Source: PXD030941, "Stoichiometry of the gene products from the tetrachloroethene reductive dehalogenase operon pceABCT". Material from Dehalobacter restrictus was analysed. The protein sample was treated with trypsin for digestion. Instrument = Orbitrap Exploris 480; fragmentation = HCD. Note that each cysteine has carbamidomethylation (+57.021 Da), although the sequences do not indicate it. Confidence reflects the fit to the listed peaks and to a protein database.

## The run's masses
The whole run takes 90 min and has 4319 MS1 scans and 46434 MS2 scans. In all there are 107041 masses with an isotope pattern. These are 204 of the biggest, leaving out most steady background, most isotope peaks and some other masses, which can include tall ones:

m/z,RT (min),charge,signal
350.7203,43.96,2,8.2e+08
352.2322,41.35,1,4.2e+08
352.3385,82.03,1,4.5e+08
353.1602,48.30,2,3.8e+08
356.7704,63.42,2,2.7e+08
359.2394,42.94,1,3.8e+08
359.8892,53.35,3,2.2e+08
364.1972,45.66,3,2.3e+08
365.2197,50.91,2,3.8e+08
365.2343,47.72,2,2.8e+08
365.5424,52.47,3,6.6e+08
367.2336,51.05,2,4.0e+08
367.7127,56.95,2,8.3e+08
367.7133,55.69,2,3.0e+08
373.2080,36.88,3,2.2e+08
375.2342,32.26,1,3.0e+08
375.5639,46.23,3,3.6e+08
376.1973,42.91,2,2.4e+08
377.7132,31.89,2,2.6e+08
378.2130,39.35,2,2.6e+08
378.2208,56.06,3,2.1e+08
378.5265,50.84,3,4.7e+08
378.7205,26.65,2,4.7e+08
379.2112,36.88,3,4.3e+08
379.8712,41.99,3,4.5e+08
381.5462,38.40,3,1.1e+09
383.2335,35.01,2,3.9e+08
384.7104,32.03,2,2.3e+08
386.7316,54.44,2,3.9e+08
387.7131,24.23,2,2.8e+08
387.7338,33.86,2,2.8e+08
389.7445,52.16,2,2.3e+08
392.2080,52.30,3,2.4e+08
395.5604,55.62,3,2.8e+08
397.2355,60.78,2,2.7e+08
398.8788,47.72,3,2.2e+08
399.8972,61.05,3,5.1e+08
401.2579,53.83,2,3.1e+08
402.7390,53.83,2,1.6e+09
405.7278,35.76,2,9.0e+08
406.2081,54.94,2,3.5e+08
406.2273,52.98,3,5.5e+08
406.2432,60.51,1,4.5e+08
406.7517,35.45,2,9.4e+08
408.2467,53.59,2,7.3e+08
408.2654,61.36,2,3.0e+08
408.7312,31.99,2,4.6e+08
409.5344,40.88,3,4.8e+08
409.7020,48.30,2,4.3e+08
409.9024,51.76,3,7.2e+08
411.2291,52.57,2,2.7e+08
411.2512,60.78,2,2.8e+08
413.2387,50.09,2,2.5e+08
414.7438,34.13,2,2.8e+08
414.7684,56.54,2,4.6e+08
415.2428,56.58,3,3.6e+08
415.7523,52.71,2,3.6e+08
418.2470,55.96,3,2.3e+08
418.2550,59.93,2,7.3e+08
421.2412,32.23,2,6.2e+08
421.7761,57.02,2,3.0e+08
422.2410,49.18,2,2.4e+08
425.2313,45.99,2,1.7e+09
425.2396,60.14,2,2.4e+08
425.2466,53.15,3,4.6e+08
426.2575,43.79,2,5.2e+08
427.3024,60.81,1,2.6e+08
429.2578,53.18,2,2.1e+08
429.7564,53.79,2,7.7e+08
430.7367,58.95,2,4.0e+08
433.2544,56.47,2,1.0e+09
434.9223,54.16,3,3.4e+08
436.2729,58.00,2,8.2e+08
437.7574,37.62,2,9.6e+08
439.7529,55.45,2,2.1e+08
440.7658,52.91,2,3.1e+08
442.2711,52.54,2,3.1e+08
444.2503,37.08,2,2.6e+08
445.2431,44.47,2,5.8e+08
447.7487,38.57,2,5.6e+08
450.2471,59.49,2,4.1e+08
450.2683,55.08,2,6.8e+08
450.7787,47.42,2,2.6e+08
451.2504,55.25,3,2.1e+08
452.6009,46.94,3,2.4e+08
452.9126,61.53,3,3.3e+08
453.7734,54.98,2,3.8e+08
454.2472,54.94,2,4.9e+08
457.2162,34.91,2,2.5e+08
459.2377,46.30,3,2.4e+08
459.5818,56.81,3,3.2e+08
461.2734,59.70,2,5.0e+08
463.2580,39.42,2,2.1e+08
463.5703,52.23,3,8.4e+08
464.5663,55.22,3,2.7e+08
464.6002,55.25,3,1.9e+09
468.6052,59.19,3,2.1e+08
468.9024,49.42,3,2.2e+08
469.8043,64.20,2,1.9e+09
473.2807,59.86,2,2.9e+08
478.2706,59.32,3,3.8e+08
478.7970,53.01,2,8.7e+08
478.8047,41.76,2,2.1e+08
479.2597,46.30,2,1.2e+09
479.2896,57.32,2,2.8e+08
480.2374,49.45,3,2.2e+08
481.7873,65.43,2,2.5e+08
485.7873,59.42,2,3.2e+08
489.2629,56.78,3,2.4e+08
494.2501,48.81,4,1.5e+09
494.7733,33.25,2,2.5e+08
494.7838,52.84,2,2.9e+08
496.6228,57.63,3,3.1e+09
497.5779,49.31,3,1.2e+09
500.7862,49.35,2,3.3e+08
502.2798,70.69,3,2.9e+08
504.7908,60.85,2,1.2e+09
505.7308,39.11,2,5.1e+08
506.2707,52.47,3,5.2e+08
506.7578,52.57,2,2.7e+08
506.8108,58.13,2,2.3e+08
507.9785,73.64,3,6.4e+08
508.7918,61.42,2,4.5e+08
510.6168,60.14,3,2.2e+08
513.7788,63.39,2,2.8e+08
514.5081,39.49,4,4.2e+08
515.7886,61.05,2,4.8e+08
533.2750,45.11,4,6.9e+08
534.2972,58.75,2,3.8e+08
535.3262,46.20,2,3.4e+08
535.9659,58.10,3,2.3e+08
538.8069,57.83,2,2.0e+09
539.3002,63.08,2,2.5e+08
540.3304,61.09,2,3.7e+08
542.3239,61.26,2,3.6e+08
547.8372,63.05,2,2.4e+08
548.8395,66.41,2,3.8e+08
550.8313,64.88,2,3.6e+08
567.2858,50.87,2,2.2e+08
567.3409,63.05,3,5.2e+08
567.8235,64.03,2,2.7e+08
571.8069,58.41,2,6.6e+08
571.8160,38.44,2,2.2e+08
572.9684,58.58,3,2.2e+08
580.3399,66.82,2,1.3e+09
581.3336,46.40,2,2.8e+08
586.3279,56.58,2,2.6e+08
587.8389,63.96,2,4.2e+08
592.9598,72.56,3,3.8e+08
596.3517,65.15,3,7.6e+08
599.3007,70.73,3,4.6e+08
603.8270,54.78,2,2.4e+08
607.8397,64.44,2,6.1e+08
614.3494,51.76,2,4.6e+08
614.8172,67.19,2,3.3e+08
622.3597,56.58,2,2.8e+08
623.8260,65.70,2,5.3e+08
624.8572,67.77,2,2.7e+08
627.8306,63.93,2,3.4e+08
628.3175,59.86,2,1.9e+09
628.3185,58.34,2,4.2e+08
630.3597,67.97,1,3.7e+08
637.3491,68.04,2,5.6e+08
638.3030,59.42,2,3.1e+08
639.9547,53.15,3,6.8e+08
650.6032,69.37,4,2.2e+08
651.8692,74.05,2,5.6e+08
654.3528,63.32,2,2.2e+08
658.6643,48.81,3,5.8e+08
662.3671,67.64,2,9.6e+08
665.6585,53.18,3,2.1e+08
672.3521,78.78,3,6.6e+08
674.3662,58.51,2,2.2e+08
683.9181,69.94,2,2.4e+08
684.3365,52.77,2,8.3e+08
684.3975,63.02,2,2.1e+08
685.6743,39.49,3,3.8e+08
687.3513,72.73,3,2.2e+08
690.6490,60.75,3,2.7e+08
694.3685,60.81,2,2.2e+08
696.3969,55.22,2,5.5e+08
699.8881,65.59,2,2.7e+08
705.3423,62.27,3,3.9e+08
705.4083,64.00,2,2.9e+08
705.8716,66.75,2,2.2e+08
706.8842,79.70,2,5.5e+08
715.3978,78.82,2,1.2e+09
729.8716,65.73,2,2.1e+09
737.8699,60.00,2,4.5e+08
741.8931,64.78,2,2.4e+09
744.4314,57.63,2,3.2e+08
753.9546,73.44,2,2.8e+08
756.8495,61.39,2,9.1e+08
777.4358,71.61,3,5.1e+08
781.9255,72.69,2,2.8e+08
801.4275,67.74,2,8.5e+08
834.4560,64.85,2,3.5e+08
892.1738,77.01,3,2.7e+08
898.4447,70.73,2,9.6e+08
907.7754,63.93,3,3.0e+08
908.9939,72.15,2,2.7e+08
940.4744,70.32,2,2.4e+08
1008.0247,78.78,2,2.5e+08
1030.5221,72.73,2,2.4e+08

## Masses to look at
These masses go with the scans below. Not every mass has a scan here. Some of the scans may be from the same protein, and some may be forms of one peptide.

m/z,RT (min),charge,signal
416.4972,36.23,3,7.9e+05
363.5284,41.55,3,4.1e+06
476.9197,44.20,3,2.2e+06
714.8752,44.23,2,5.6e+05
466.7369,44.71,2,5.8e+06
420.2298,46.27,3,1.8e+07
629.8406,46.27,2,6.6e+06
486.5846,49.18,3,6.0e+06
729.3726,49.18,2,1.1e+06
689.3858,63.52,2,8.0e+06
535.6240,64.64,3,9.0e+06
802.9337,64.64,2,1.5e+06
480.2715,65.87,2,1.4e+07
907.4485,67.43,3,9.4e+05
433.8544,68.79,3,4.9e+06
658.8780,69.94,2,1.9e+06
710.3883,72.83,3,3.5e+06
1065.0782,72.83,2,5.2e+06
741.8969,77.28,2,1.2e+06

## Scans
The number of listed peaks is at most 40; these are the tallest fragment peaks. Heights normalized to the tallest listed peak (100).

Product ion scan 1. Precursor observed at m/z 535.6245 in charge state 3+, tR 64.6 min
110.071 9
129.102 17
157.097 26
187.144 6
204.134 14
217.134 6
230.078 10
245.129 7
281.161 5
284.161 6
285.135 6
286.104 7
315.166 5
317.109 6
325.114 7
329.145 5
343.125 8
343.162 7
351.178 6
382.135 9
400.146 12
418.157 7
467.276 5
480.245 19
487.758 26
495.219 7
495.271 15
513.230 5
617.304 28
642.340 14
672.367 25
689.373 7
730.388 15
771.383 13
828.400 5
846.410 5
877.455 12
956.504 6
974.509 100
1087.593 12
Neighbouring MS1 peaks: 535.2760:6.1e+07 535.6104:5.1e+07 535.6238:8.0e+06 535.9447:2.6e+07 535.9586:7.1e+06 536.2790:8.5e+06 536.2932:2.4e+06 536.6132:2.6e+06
Top hit: HVNPLQLMPELASR (confidence 0.90)
Source protein: Aminotransferase (GQ588_02985, A0A857DFL7)
Annotated peaks:
m/z 672.367: y6
m/z 351.178: b3
m/z 281.161: b5^2+
m/z 689.373: b6
m/z 110.071: immonium H
Likely also present: VGGDSTLPFLHFEGK (3+, m/z 535.28): b2 157.097, y2 204.134, b4 329.145, y4 480.245, y5 617.304, y6 730.388, y7 877.455, y8 974.509, y9 1087.593

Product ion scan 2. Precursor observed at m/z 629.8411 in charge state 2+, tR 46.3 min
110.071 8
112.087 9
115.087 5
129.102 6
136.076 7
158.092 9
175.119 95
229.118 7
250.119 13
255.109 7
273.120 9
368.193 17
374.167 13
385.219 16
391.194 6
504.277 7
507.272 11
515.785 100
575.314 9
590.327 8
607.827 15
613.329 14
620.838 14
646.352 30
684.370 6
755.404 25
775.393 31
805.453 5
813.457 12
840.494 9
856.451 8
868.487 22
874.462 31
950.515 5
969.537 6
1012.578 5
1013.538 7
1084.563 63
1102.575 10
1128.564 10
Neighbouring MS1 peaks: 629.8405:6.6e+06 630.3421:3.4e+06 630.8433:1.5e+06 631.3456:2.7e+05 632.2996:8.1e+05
Top hit: LDRVEAAITDR (confidence 0.99)
Source protein: Aminotransferase (GQ588_02985, A0A857DFL7)
Annotated peaks:
m/z 175.119: y1
m/z 391.194: y3
m/z 504.277: y4
m/z 575.314: y5
m/z 646.352: y6
m/z 775.393: y7
m/z 874.462: y8
m/z 515.785: y9^2+
m/z 229.118: b2
m/z 385.219: b3
m/z 613.329: b5
m/z 684.370: b6
m/z 755.404: b7
m/z 868.487: b8
m/z 969.537: b9
m/z 1084.563: b10
m/z 158.092: y1-NH3
m/z 273.120: y2-NH3
m/z 374.167: y3-NH3
m/z 856.451: y8-H2O
m/z 1013.538: y9-NH3
m/z 507.272: y9-NH3^2+
m/z 1128.564: y10-NH3
m/z 368.193: b3-NH3
m/z 840.494: a8
m/z 620.838: precursor-H2O^2+
m/z 112.087: immonium R-NH3

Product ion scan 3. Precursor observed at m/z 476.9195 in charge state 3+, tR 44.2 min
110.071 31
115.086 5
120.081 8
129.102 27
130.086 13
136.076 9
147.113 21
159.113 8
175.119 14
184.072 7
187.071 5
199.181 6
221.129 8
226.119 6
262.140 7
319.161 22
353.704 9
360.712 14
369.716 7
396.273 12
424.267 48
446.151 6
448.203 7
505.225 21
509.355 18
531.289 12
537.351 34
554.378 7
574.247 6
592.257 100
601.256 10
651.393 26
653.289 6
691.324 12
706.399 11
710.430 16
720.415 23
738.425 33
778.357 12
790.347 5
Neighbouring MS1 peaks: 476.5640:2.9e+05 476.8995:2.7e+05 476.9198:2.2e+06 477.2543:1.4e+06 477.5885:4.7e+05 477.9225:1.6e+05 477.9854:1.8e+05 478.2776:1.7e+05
Top hit: RPGLINSVSGEGDK (confidence 0.99)
Source protein: Methyltetrahydrofolate cobalamin methyltransferase (GQ588_04210, A0A857DI54)
Annotated peaks:
m/z 147.113: y1
m/z 262.140: y2
m/z 319.161: y3
m/z 448.203: y4
m/z 505.225: y5
m/z 592.257: y6
m/z 691.324: y7
m/z 778.357: y8
m/z 424.267: b4
m/z 537.351: b5
m/z 651.393: b6
m/z 738.425: b7
m/z 369.716: b7^2+
m/z 129.102: y1-H2O
m/z 130.086: y1-NH3
m/z 574.247: y6-H2O
m/z 720.415: b7-H2O
m/z 360.712: b7-H2O^2+
m/z 396.273: a4
m/z 509.355: a5
m/z 710.430: a7
m/z 187.071: internal GE

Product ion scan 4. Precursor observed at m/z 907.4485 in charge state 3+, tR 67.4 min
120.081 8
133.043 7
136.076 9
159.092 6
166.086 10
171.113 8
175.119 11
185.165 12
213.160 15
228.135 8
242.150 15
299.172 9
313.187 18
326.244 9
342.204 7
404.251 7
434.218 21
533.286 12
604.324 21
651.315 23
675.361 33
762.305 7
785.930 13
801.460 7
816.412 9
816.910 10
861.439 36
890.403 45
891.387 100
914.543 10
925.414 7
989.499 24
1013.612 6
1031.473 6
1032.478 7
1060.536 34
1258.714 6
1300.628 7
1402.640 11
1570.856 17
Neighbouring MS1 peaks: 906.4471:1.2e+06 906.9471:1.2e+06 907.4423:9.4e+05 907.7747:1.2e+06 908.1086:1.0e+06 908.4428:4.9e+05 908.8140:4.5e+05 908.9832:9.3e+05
Top hit: INSFQSHLTSNACSIAQWAAVGAMR (confidence 0.90)
Source protein: Aminotransferase (GQ588_02985, A0A857DFL7)
Annotated peaks:
m/z 175.119: y1
m/z 434.218: y4
m/z 533.286: y5
m/z 604.324: y6
m/z 675.361: y7
m/z 861.439: y8
m/z 989.499: y9
m/z 1060.536: y10
m/z 228.135: b2
m/z 1300.628: b12
m/z 242.150: internal AAV
m/z 299.172: internal AAVG
m/z 313.187: internal IAQ
m/z 120.081: immonium F
m/z 133.043: immonium C(cam)
m/z 159.092: immonium W

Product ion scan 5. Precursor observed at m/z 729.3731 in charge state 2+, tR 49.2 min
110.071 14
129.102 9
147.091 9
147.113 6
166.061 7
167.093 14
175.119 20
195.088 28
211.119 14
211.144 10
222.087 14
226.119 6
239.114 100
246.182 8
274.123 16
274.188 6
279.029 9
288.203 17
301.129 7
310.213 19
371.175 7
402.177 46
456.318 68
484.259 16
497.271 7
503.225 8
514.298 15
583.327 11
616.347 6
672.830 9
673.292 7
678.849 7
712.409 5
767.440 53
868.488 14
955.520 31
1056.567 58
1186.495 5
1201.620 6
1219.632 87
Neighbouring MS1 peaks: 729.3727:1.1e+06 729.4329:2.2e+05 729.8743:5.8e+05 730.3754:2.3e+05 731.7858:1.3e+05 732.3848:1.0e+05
Top hit: THYTSTPGVPELR (confidence 0.99)
Source protein: Aminotransferase (GQ588_02985, A0A857DFL7)
Annotated peaks:
m/z 175.119: y1
m/z 288.203: y2
m/z 514.298: y4
m/z 767.440: y7
m/z 868.488: y8
m/z 955.520: y9
m/z 1056.567: y10
m/z 1219.632: y11
m/z 678.849: y12^2+
m/z 239.114: b2
m/z 402.177: b3
m/z 503.225: b4
m/z 497.271: y4-NH3
m/z 1201.620: y11-H2O
m/z 673.292: b6-H2O
m/z 211.119: a2
m/z 301.129: internal HY
m/z 110.071: immonium H

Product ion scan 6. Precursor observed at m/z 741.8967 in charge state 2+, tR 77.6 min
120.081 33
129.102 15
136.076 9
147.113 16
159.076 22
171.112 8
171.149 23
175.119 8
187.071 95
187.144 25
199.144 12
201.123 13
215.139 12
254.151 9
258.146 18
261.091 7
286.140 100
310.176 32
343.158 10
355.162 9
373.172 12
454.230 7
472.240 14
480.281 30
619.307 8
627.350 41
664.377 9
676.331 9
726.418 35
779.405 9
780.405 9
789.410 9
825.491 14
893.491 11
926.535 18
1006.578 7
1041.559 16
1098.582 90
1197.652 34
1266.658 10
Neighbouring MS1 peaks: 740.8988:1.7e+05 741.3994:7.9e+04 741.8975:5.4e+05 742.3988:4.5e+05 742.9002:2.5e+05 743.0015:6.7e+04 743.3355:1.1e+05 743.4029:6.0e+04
Top hit: unknown

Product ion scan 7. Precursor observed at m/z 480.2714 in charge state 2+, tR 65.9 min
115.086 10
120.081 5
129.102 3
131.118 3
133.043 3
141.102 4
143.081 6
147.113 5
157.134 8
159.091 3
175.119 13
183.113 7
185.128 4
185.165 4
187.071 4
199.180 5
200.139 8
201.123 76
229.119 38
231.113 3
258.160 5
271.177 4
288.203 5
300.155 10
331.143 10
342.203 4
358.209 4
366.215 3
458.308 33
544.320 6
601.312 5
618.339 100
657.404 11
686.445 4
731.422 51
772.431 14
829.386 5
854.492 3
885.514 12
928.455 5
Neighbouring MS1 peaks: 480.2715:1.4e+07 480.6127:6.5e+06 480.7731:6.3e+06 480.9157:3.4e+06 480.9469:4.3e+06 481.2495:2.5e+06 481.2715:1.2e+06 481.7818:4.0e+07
Top hit: DLICGLLR (confidence 0.85) or something unlisted (confidence 0.15)
Source protein: Aminotransferase (GQ588_02985, A0A857DFL7)
Annotated peaks:
m/z 175.119: y1
m/z 288.203: y2
m/z 458.308: y4
m/z 618.339: y5
m/z 731.422: y6
m/z 366.215: y6^2+
m/z 229.119: b2
m/z 342.203: b3
m/z 271.177: y2-NH3
m/z 601.312: y5-NH3
m/z 201.123: a2
m/z 331.143: internal ICG
m/z 133.043: immonium C(cam)
Likely also present: AALDALLDLGRPSK (3+, m/z 480.61): b2 143.081, y1 147.113, y5 544.320, y6 657.404, y7 772.431, y8 885.514

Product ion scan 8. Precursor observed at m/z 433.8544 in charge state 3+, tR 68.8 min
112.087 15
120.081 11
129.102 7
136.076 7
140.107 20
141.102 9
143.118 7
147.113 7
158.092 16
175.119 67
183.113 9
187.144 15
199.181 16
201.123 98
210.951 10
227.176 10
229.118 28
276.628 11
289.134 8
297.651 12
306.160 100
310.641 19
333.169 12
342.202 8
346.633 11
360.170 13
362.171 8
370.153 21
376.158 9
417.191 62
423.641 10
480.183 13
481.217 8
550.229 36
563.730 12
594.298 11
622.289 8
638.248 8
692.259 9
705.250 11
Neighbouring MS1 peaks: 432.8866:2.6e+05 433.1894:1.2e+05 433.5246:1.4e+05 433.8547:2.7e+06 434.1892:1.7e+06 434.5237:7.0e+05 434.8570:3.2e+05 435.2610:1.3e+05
Top hit: unassigned

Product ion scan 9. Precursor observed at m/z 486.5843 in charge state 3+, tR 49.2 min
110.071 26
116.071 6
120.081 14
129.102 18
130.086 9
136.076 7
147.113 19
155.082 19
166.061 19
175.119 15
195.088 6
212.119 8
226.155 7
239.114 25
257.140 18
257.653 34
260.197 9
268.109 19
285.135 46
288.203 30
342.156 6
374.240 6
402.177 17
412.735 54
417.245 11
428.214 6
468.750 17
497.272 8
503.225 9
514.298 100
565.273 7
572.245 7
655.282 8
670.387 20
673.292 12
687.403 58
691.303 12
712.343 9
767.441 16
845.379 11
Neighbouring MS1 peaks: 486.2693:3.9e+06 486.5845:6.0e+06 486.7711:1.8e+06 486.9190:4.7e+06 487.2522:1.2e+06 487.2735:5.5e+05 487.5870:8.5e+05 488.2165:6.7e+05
The same neutral mass as scan 5, at another charge and at about the same time. Recurring here: scan 5's b2, b3, b4, y1, y2, y4 and y7.
Top hit: THYTSTPGVPELR (confidence 0.99)
Source protein: Aminotransferase (GQ588_02985, A0A857DFL7)
Annotated peaks:
m/z 175.119: y1
m/z 288.203: y2
m/z 417.245: y3
m/z 514.298: y4
m/z 257.653: y4^2+
m/z 670.387: y6
m/z 767.441: y7
m/z 239.114: b2
m/z 402.177: b3
m/z 503.225: b4
m/z 691.303: b6
m/z 845.379: b8
m/z 497.272: y4-NH3
m/z 572.245: b5-H2O
m/z 673.292: b6-H2O
m/z 155.082: internal PG
m/z 110.071: immonium H
m/z 136.076: immonium Y

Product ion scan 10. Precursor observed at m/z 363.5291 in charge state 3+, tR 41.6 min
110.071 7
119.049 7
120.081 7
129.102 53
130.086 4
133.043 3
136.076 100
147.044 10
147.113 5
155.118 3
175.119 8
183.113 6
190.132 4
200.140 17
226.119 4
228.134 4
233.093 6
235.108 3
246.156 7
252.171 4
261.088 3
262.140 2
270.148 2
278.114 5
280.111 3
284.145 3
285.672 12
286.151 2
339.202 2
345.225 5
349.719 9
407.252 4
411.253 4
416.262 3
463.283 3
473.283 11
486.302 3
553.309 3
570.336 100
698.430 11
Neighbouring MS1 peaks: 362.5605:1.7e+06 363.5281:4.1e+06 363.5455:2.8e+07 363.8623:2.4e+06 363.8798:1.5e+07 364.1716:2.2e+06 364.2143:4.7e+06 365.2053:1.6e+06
Top hit: RLHCFLDK (confidence 0.90)
Source protein: Aminotransferase (GQ588_02985, A0A857DFL7)
Annotated peaks:
m/z 147.113: y1
m/z 262.140: y2
m/z 407.252: b3
m/z 284.145: b4^2+
m/z 129.102: y1-H2O
m/z 130.086: y1-NH3
m/z 110.071: immonium H
m/z 120.081: immonium F
m/z 133.043: immonium C(cam)
Likely also present: YNIKPGAVAR (3+, m/z 363.55): y1 175.119, y2 246.156, b2 278.114, y3 345.225, y4 416.262, y5 473.283, y6 570.336, y7 698.430

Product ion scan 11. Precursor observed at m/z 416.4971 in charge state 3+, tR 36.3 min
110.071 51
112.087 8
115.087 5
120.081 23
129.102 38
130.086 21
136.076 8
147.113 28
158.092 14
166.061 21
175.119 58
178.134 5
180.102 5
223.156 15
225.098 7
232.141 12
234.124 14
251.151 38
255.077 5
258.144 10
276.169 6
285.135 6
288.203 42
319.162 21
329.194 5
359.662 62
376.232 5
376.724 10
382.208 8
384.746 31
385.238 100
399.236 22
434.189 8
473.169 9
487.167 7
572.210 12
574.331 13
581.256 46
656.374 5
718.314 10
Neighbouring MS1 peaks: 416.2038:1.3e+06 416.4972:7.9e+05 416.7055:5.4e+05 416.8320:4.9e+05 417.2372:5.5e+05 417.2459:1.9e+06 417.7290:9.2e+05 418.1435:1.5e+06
Top hit: unassigned

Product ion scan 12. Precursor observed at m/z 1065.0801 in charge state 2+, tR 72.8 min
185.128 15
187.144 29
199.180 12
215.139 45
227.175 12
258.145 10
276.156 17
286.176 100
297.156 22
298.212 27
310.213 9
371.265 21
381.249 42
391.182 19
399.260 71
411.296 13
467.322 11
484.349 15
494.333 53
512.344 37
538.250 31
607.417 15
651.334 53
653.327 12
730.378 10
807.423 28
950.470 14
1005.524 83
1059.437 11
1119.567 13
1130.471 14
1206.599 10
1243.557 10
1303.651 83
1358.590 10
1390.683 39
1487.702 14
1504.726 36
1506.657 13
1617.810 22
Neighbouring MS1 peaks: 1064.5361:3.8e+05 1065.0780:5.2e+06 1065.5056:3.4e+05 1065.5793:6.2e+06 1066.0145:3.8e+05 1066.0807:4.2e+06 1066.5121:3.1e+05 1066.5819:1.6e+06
Top hit: TIALLLNSPSNPTGVLFDEK (confidence 0.99)
Source protein: Aminotransferase (GQ588_02985, A0A857DFL7)
Annotated peaks:
m/z 276.156: y2
m/z 391.182: y3
m/z 538.250: y4
m/z 651.334: y5
m/z 807.423: y7
m/z 1005.524: y9
m/z 1119.567: y10
m/z 1206.599: y11
m/z 1303.651: y12
m/z 1390.683: y13
m/z 1504.726: y14
m/z 1617.810: y15
m/z 215.139: b2
m/z 286.176: b3
m/z 399.260: b4
m/z 512.344: b5
m/z 258.145: y2-H2O
m/z 1487.702: y14-NH3
m/z 381.249: b4-H2O
m/z 494.333: b5-H2O
m/z 607.417: b6-H2O
m/z 187.144: a2
m/z 371.265: a4
m/z 484.349: a5
m/z 185.128: internal IA
m/z 199.180: internal LL-CO
m/z 227.175: internal LL
m/z 298.212: internal IAL
m/z 411.296: internal IALL

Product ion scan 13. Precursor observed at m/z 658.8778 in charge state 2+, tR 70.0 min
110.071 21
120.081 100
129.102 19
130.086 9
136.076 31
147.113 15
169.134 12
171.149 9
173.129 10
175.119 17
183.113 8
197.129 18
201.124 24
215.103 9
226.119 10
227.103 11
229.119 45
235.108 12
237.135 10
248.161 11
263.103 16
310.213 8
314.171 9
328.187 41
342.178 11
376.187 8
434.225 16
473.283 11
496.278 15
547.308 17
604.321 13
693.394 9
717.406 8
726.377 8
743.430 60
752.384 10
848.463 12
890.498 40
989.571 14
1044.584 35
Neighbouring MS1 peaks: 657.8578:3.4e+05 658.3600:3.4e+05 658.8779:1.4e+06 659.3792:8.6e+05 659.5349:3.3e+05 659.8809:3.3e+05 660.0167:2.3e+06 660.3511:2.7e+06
Top hit: IDVVFPVIADTK (confidence 0.99)
Source protein: Methyltetrahydrofolate cobalamin methyltransferase (GQ588_04210, A0A857DI54)
Annotated peaks:
m/z 147.113: y1
m/z 248.161: y2
m/z 434.225: y4
m/z 547.308: y5
m/z 743.430: y7
m/z 890.498: y8
m/z 989.571: y9
m/z 229.119: b2
m/z 328.187: b3
m/z 129.102: y1-H2O
m/z 130.086: y1-NH3
m/z 201.124: a2
m/z 169.134: internal PV-CO
m/z 197.129: internal PV
m/z 215.103: internal DV
m/z 310.213: internal PVI
m/z 314.171: internal DVV
m/z 496.278: internal PVIAD
m/z 120.081: immonium F

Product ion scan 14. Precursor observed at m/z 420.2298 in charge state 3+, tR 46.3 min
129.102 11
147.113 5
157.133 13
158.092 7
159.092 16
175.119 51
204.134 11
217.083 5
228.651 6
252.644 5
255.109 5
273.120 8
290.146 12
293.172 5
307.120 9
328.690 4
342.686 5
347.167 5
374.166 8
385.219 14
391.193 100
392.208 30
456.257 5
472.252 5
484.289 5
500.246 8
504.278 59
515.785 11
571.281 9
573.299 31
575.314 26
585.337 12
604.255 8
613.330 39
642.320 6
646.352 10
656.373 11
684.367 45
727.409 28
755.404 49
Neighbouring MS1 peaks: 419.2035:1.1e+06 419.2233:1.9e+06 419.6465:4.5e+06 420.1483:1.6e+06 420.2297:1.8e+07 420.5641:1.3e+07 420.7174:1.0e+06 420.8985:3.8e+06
The same neutral mass as scan 2, in a different charge state and at about the same time. Recurring here: that scan's b6, b7, y1, y3, y4, y5, y6 and y9^2+.
Top hit: LDRVEAAITDR (confidence 0.99)
Source protein: Aminotransferase (GQ588_02985, A0A857DFL7)
Annotated peaks:
m/z 175.119: y1
m/z 290.146: y2
m/z 391.193: y3
m/z 504.278: y4
m/z 252.644: y4^2+
m/z 575.314: y5
m/z 646.352: y6
m/z 515.785: y9^2+
m/z 573.299: y10^2+
m/z 385.219: b3
m/z 484.289: b4
m/z 613.330: b5
m/z 684.367: b6
m/z 342.686: b6^2+
m/z 755.404: b7
m/z 158.092: y1-NH3
m/z 273.120: y2-NH3
m/z 374.166: y3-NH3
m/z 585.337: a5
m/z 656.373: a6
m/z 727.409: a7
m/z 217.083: internal TD
m/z 456.257: internal RVEA
m/z 500.246: internal DRVE

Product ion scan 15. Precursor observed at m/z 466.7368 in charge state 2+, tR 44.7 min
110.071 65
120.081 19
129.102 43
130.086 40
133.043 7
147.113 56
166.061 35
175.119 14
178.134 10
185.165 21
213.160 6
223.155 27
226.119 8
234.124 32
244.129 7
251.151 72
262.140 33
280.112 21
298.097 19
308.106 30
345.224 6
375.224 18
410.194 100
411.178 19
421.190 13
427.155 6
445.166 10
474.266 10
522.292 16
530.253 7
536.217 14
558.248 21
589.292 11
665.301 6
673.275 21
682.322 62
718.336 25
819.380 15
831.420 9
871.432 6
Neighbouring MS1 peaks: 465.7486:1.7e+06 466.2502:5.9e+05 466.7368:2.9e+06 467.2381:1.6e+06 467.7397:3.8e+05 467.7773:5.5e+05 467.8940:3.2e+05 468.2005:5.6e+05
Relative to scan 10, this peptide measures about 156.11 Da lighter. Recurring here: that scan's y1 and y2. Moved by the same mass: that scan's b3 to 251.151 (b2 here).
Top hit: LHCFLDK (confidence 0.99)
Source protein: Aminotransferase (GQ588_02985, A0A857DFL7)
Annotated peaks:
m/z 147.113: y1
m/z 262.140: y2
m/z 375.224: y3
m/z 522.292: y4
m/z 682.322: y5
m/z 819.380: y6
m/z 410.194: y6^2+
m/z 251.151: b2
m/z 411.178: b3
m/z 558.248: b4
m/z 129.102: y1-H2O
m/z 130.086: y1-NH3
m/z 244.129: y2-H2O
m/z 665.301: y5-NH3
m/z 223.155: a2
m/z 530.253: a4
m/z 280.112: internal CF-CO
m/z 298.097: internal HC
m/z 308.106: internal CF
m/z 421.190: internal CFL
m/z 445.166: internal HCF
m/z 536.217: internal CFLD
m/z 110.071: immonium H
m/z 120.081: immonium F
m/z 133.043: immonium C(cam)

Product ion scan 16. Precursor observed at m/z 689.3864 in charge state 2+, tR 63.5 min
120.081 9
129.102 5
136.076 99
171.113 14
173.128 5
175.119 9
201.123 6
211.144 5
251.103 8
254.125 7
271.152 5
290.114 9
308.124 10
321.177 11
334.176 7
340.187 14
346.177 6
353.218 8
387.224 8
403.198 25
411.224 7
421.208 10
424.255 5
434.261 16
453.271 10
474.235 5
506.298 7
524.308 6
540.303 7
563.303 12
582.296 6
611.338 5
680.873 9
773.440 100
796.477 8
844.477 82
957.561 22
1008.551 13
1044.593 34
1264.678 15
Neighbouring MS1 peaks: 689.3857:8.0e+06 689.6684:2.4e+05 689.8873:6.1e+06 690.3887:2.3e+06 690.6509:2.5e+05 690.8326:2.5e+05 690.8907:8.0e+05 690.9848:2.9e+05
Top hit: IGYSIAPLELSSK (confidence 0.99)
Source protein: Aminotransferase (GQ588_02985, A0A857DFL7)
Annotated peaks:
m/z 321.177: y3
m/z 434.261: y4
m/z 563.303: y5
m/z 773.440: y7
m/z 387.224: y7^2+
m/z 844.477: y8
m/z 957.561: y9
m/z 1044.593: y10
m/z 1264.678: y12
m/z 171.113: b2
m/z 334.176: b3
m/z 421.208: b4
m/z 129.102: y1-H2O
m/z 403.198: b4-H2O
m/z 680.873: precursor-NH3^2+
m/z 173.128: internal SI-CO
m/z 201.123: internal SI
m/z 211.144: internal PL
m/z 251.103: internal YS
m/z 290.114: internal GYS-H2O
m/z 308.124: internal GYS
m/z 340.187: internal PLE
m/z 411.224: internal APLE
m/z 453.271: internal PLEL
m/z 540.303: internal PLELS
m/z 136.076: immonium Y

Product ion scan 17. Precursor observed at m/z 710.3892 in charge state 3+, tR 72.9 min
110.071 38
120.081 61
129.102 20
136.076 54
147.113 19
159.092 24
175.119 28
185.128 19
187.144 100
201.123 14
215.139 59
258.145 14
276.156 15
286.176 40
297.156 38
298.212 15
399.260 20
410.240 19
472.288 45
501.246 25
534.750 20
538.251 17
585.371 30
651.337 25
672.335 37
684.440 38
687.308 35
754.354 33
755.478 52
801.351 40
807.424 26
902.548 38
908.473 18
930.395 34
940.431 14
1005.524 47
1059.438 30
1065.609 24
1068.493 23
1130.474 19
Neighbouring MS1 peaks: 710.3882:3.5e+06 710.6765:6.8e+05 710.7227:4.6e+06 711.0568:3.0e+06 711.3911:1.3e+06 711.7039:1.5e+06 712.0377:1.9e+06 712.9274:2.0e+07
The same neutral mass as scan 12, in a different charge state and at about the same time. The peaks in common include that scan's b2, b3, b4, y2, y4, y5, y7 and y9.
Top hit: TIALLLNSPSNPTGVLFDEK (confidence 0.99)
Source protein: Aminotransferase (GQ588_02985, A0A857DFL7)
Annotated peaks:
m/z 147.113: y1
m/z 276.156: y2
m/z 538.251: y4
m/z 651.337: y5
m/z 807.424: y7
m/z 908.473: y8
m/z 1005.524: y9
m/z 215.139: b2
m/z 286.176: b3
m/z 399.260: b4
m/z 129.102: y1-H2O
m/z 258.145: y2-H2O
m/z 187.144: a2
m/z 298.212: internal IAL
m/z 120.081: immonium F

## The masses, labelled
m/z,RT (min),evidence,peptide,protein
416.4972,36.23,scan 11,unassigned,-
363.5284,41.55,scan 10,RLHCFLDK,Aminotransferase (A0A857DFL7)
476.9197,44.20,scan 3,RPGLINSVSGEGDK,Methyltetrahydrofolate cobalamin methyltransferase (A0A857DI54)
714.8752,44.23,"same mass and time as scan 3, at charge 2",RPGLINSVSGEGDK,Methyltetrahydrofolate cobalamin methyltransferase (A0A857DI54)
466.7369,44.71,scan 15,LHCFLDK,Aminotransferase (A0A857DFL7)
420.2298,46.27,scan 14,LDRVEAAITDR,Aminotransferase (A0A857DFL7)
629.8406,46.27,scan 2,LDRVEAAITDR,Aminotransferase (A0A857DFL7)
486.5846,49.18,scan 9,THYTSTPGVPELR,Aminotransferase (A0A857DFL7)
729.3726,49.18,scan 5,THYTSTPGVPELR,Aminotransferase (A0A857DFL7)
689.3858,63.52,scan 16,IGYSIAPLELSSK,Aminotransferase (A0A857DFL7)
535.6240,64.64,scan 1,HVNPLQLMPELASR,Aminotransferase (A0A857DFL7)
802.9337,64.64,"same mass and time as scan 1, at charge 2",HVNPLQLMPELASR,Aminotransferase (A0A857DFL7)
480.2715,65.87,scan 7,DLICGLLR,Aminotransferase (A0A857DFL7)
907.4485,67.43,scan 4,INSFQSHLTSNACSIAQWAAVGAMR,Aminotransferase (A0A857DFL7)
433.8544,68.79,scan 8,unassigned,-
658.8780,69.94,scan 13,IDVVFPVIADTK,Methyltetrahydrofolate cobalamin methyltransferase (A0A857DI54)
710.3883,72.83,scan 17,TIALLLNSPSNPTGVLFDEK,Aminotransferase (A0A857DFL7)
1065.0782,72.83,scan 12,TIALLLNSPSNPTGVLFDEK,Aminotransferase (A0A857DFL7)
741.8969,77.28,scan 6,unassigned,-

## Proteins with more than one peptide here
- Scans 1, 2, 4, 5, 7, 9, 10, 12, 14, 15, 16 and 17: 9 peptides of Aminotransferase (GQ588_02985, A0A857DFL7). These scans cover residues 61-73, 152-182, 214-227, 245-282, 300-307 and 387-394 of its 396 residues.
- Scans 3 and 13: 2 peptides of Methyltetrahydrofolate cobalamin methyltransferase (GQ588_04210, A0A857DI54). These scans cover residues 91-116 of its 267 residues.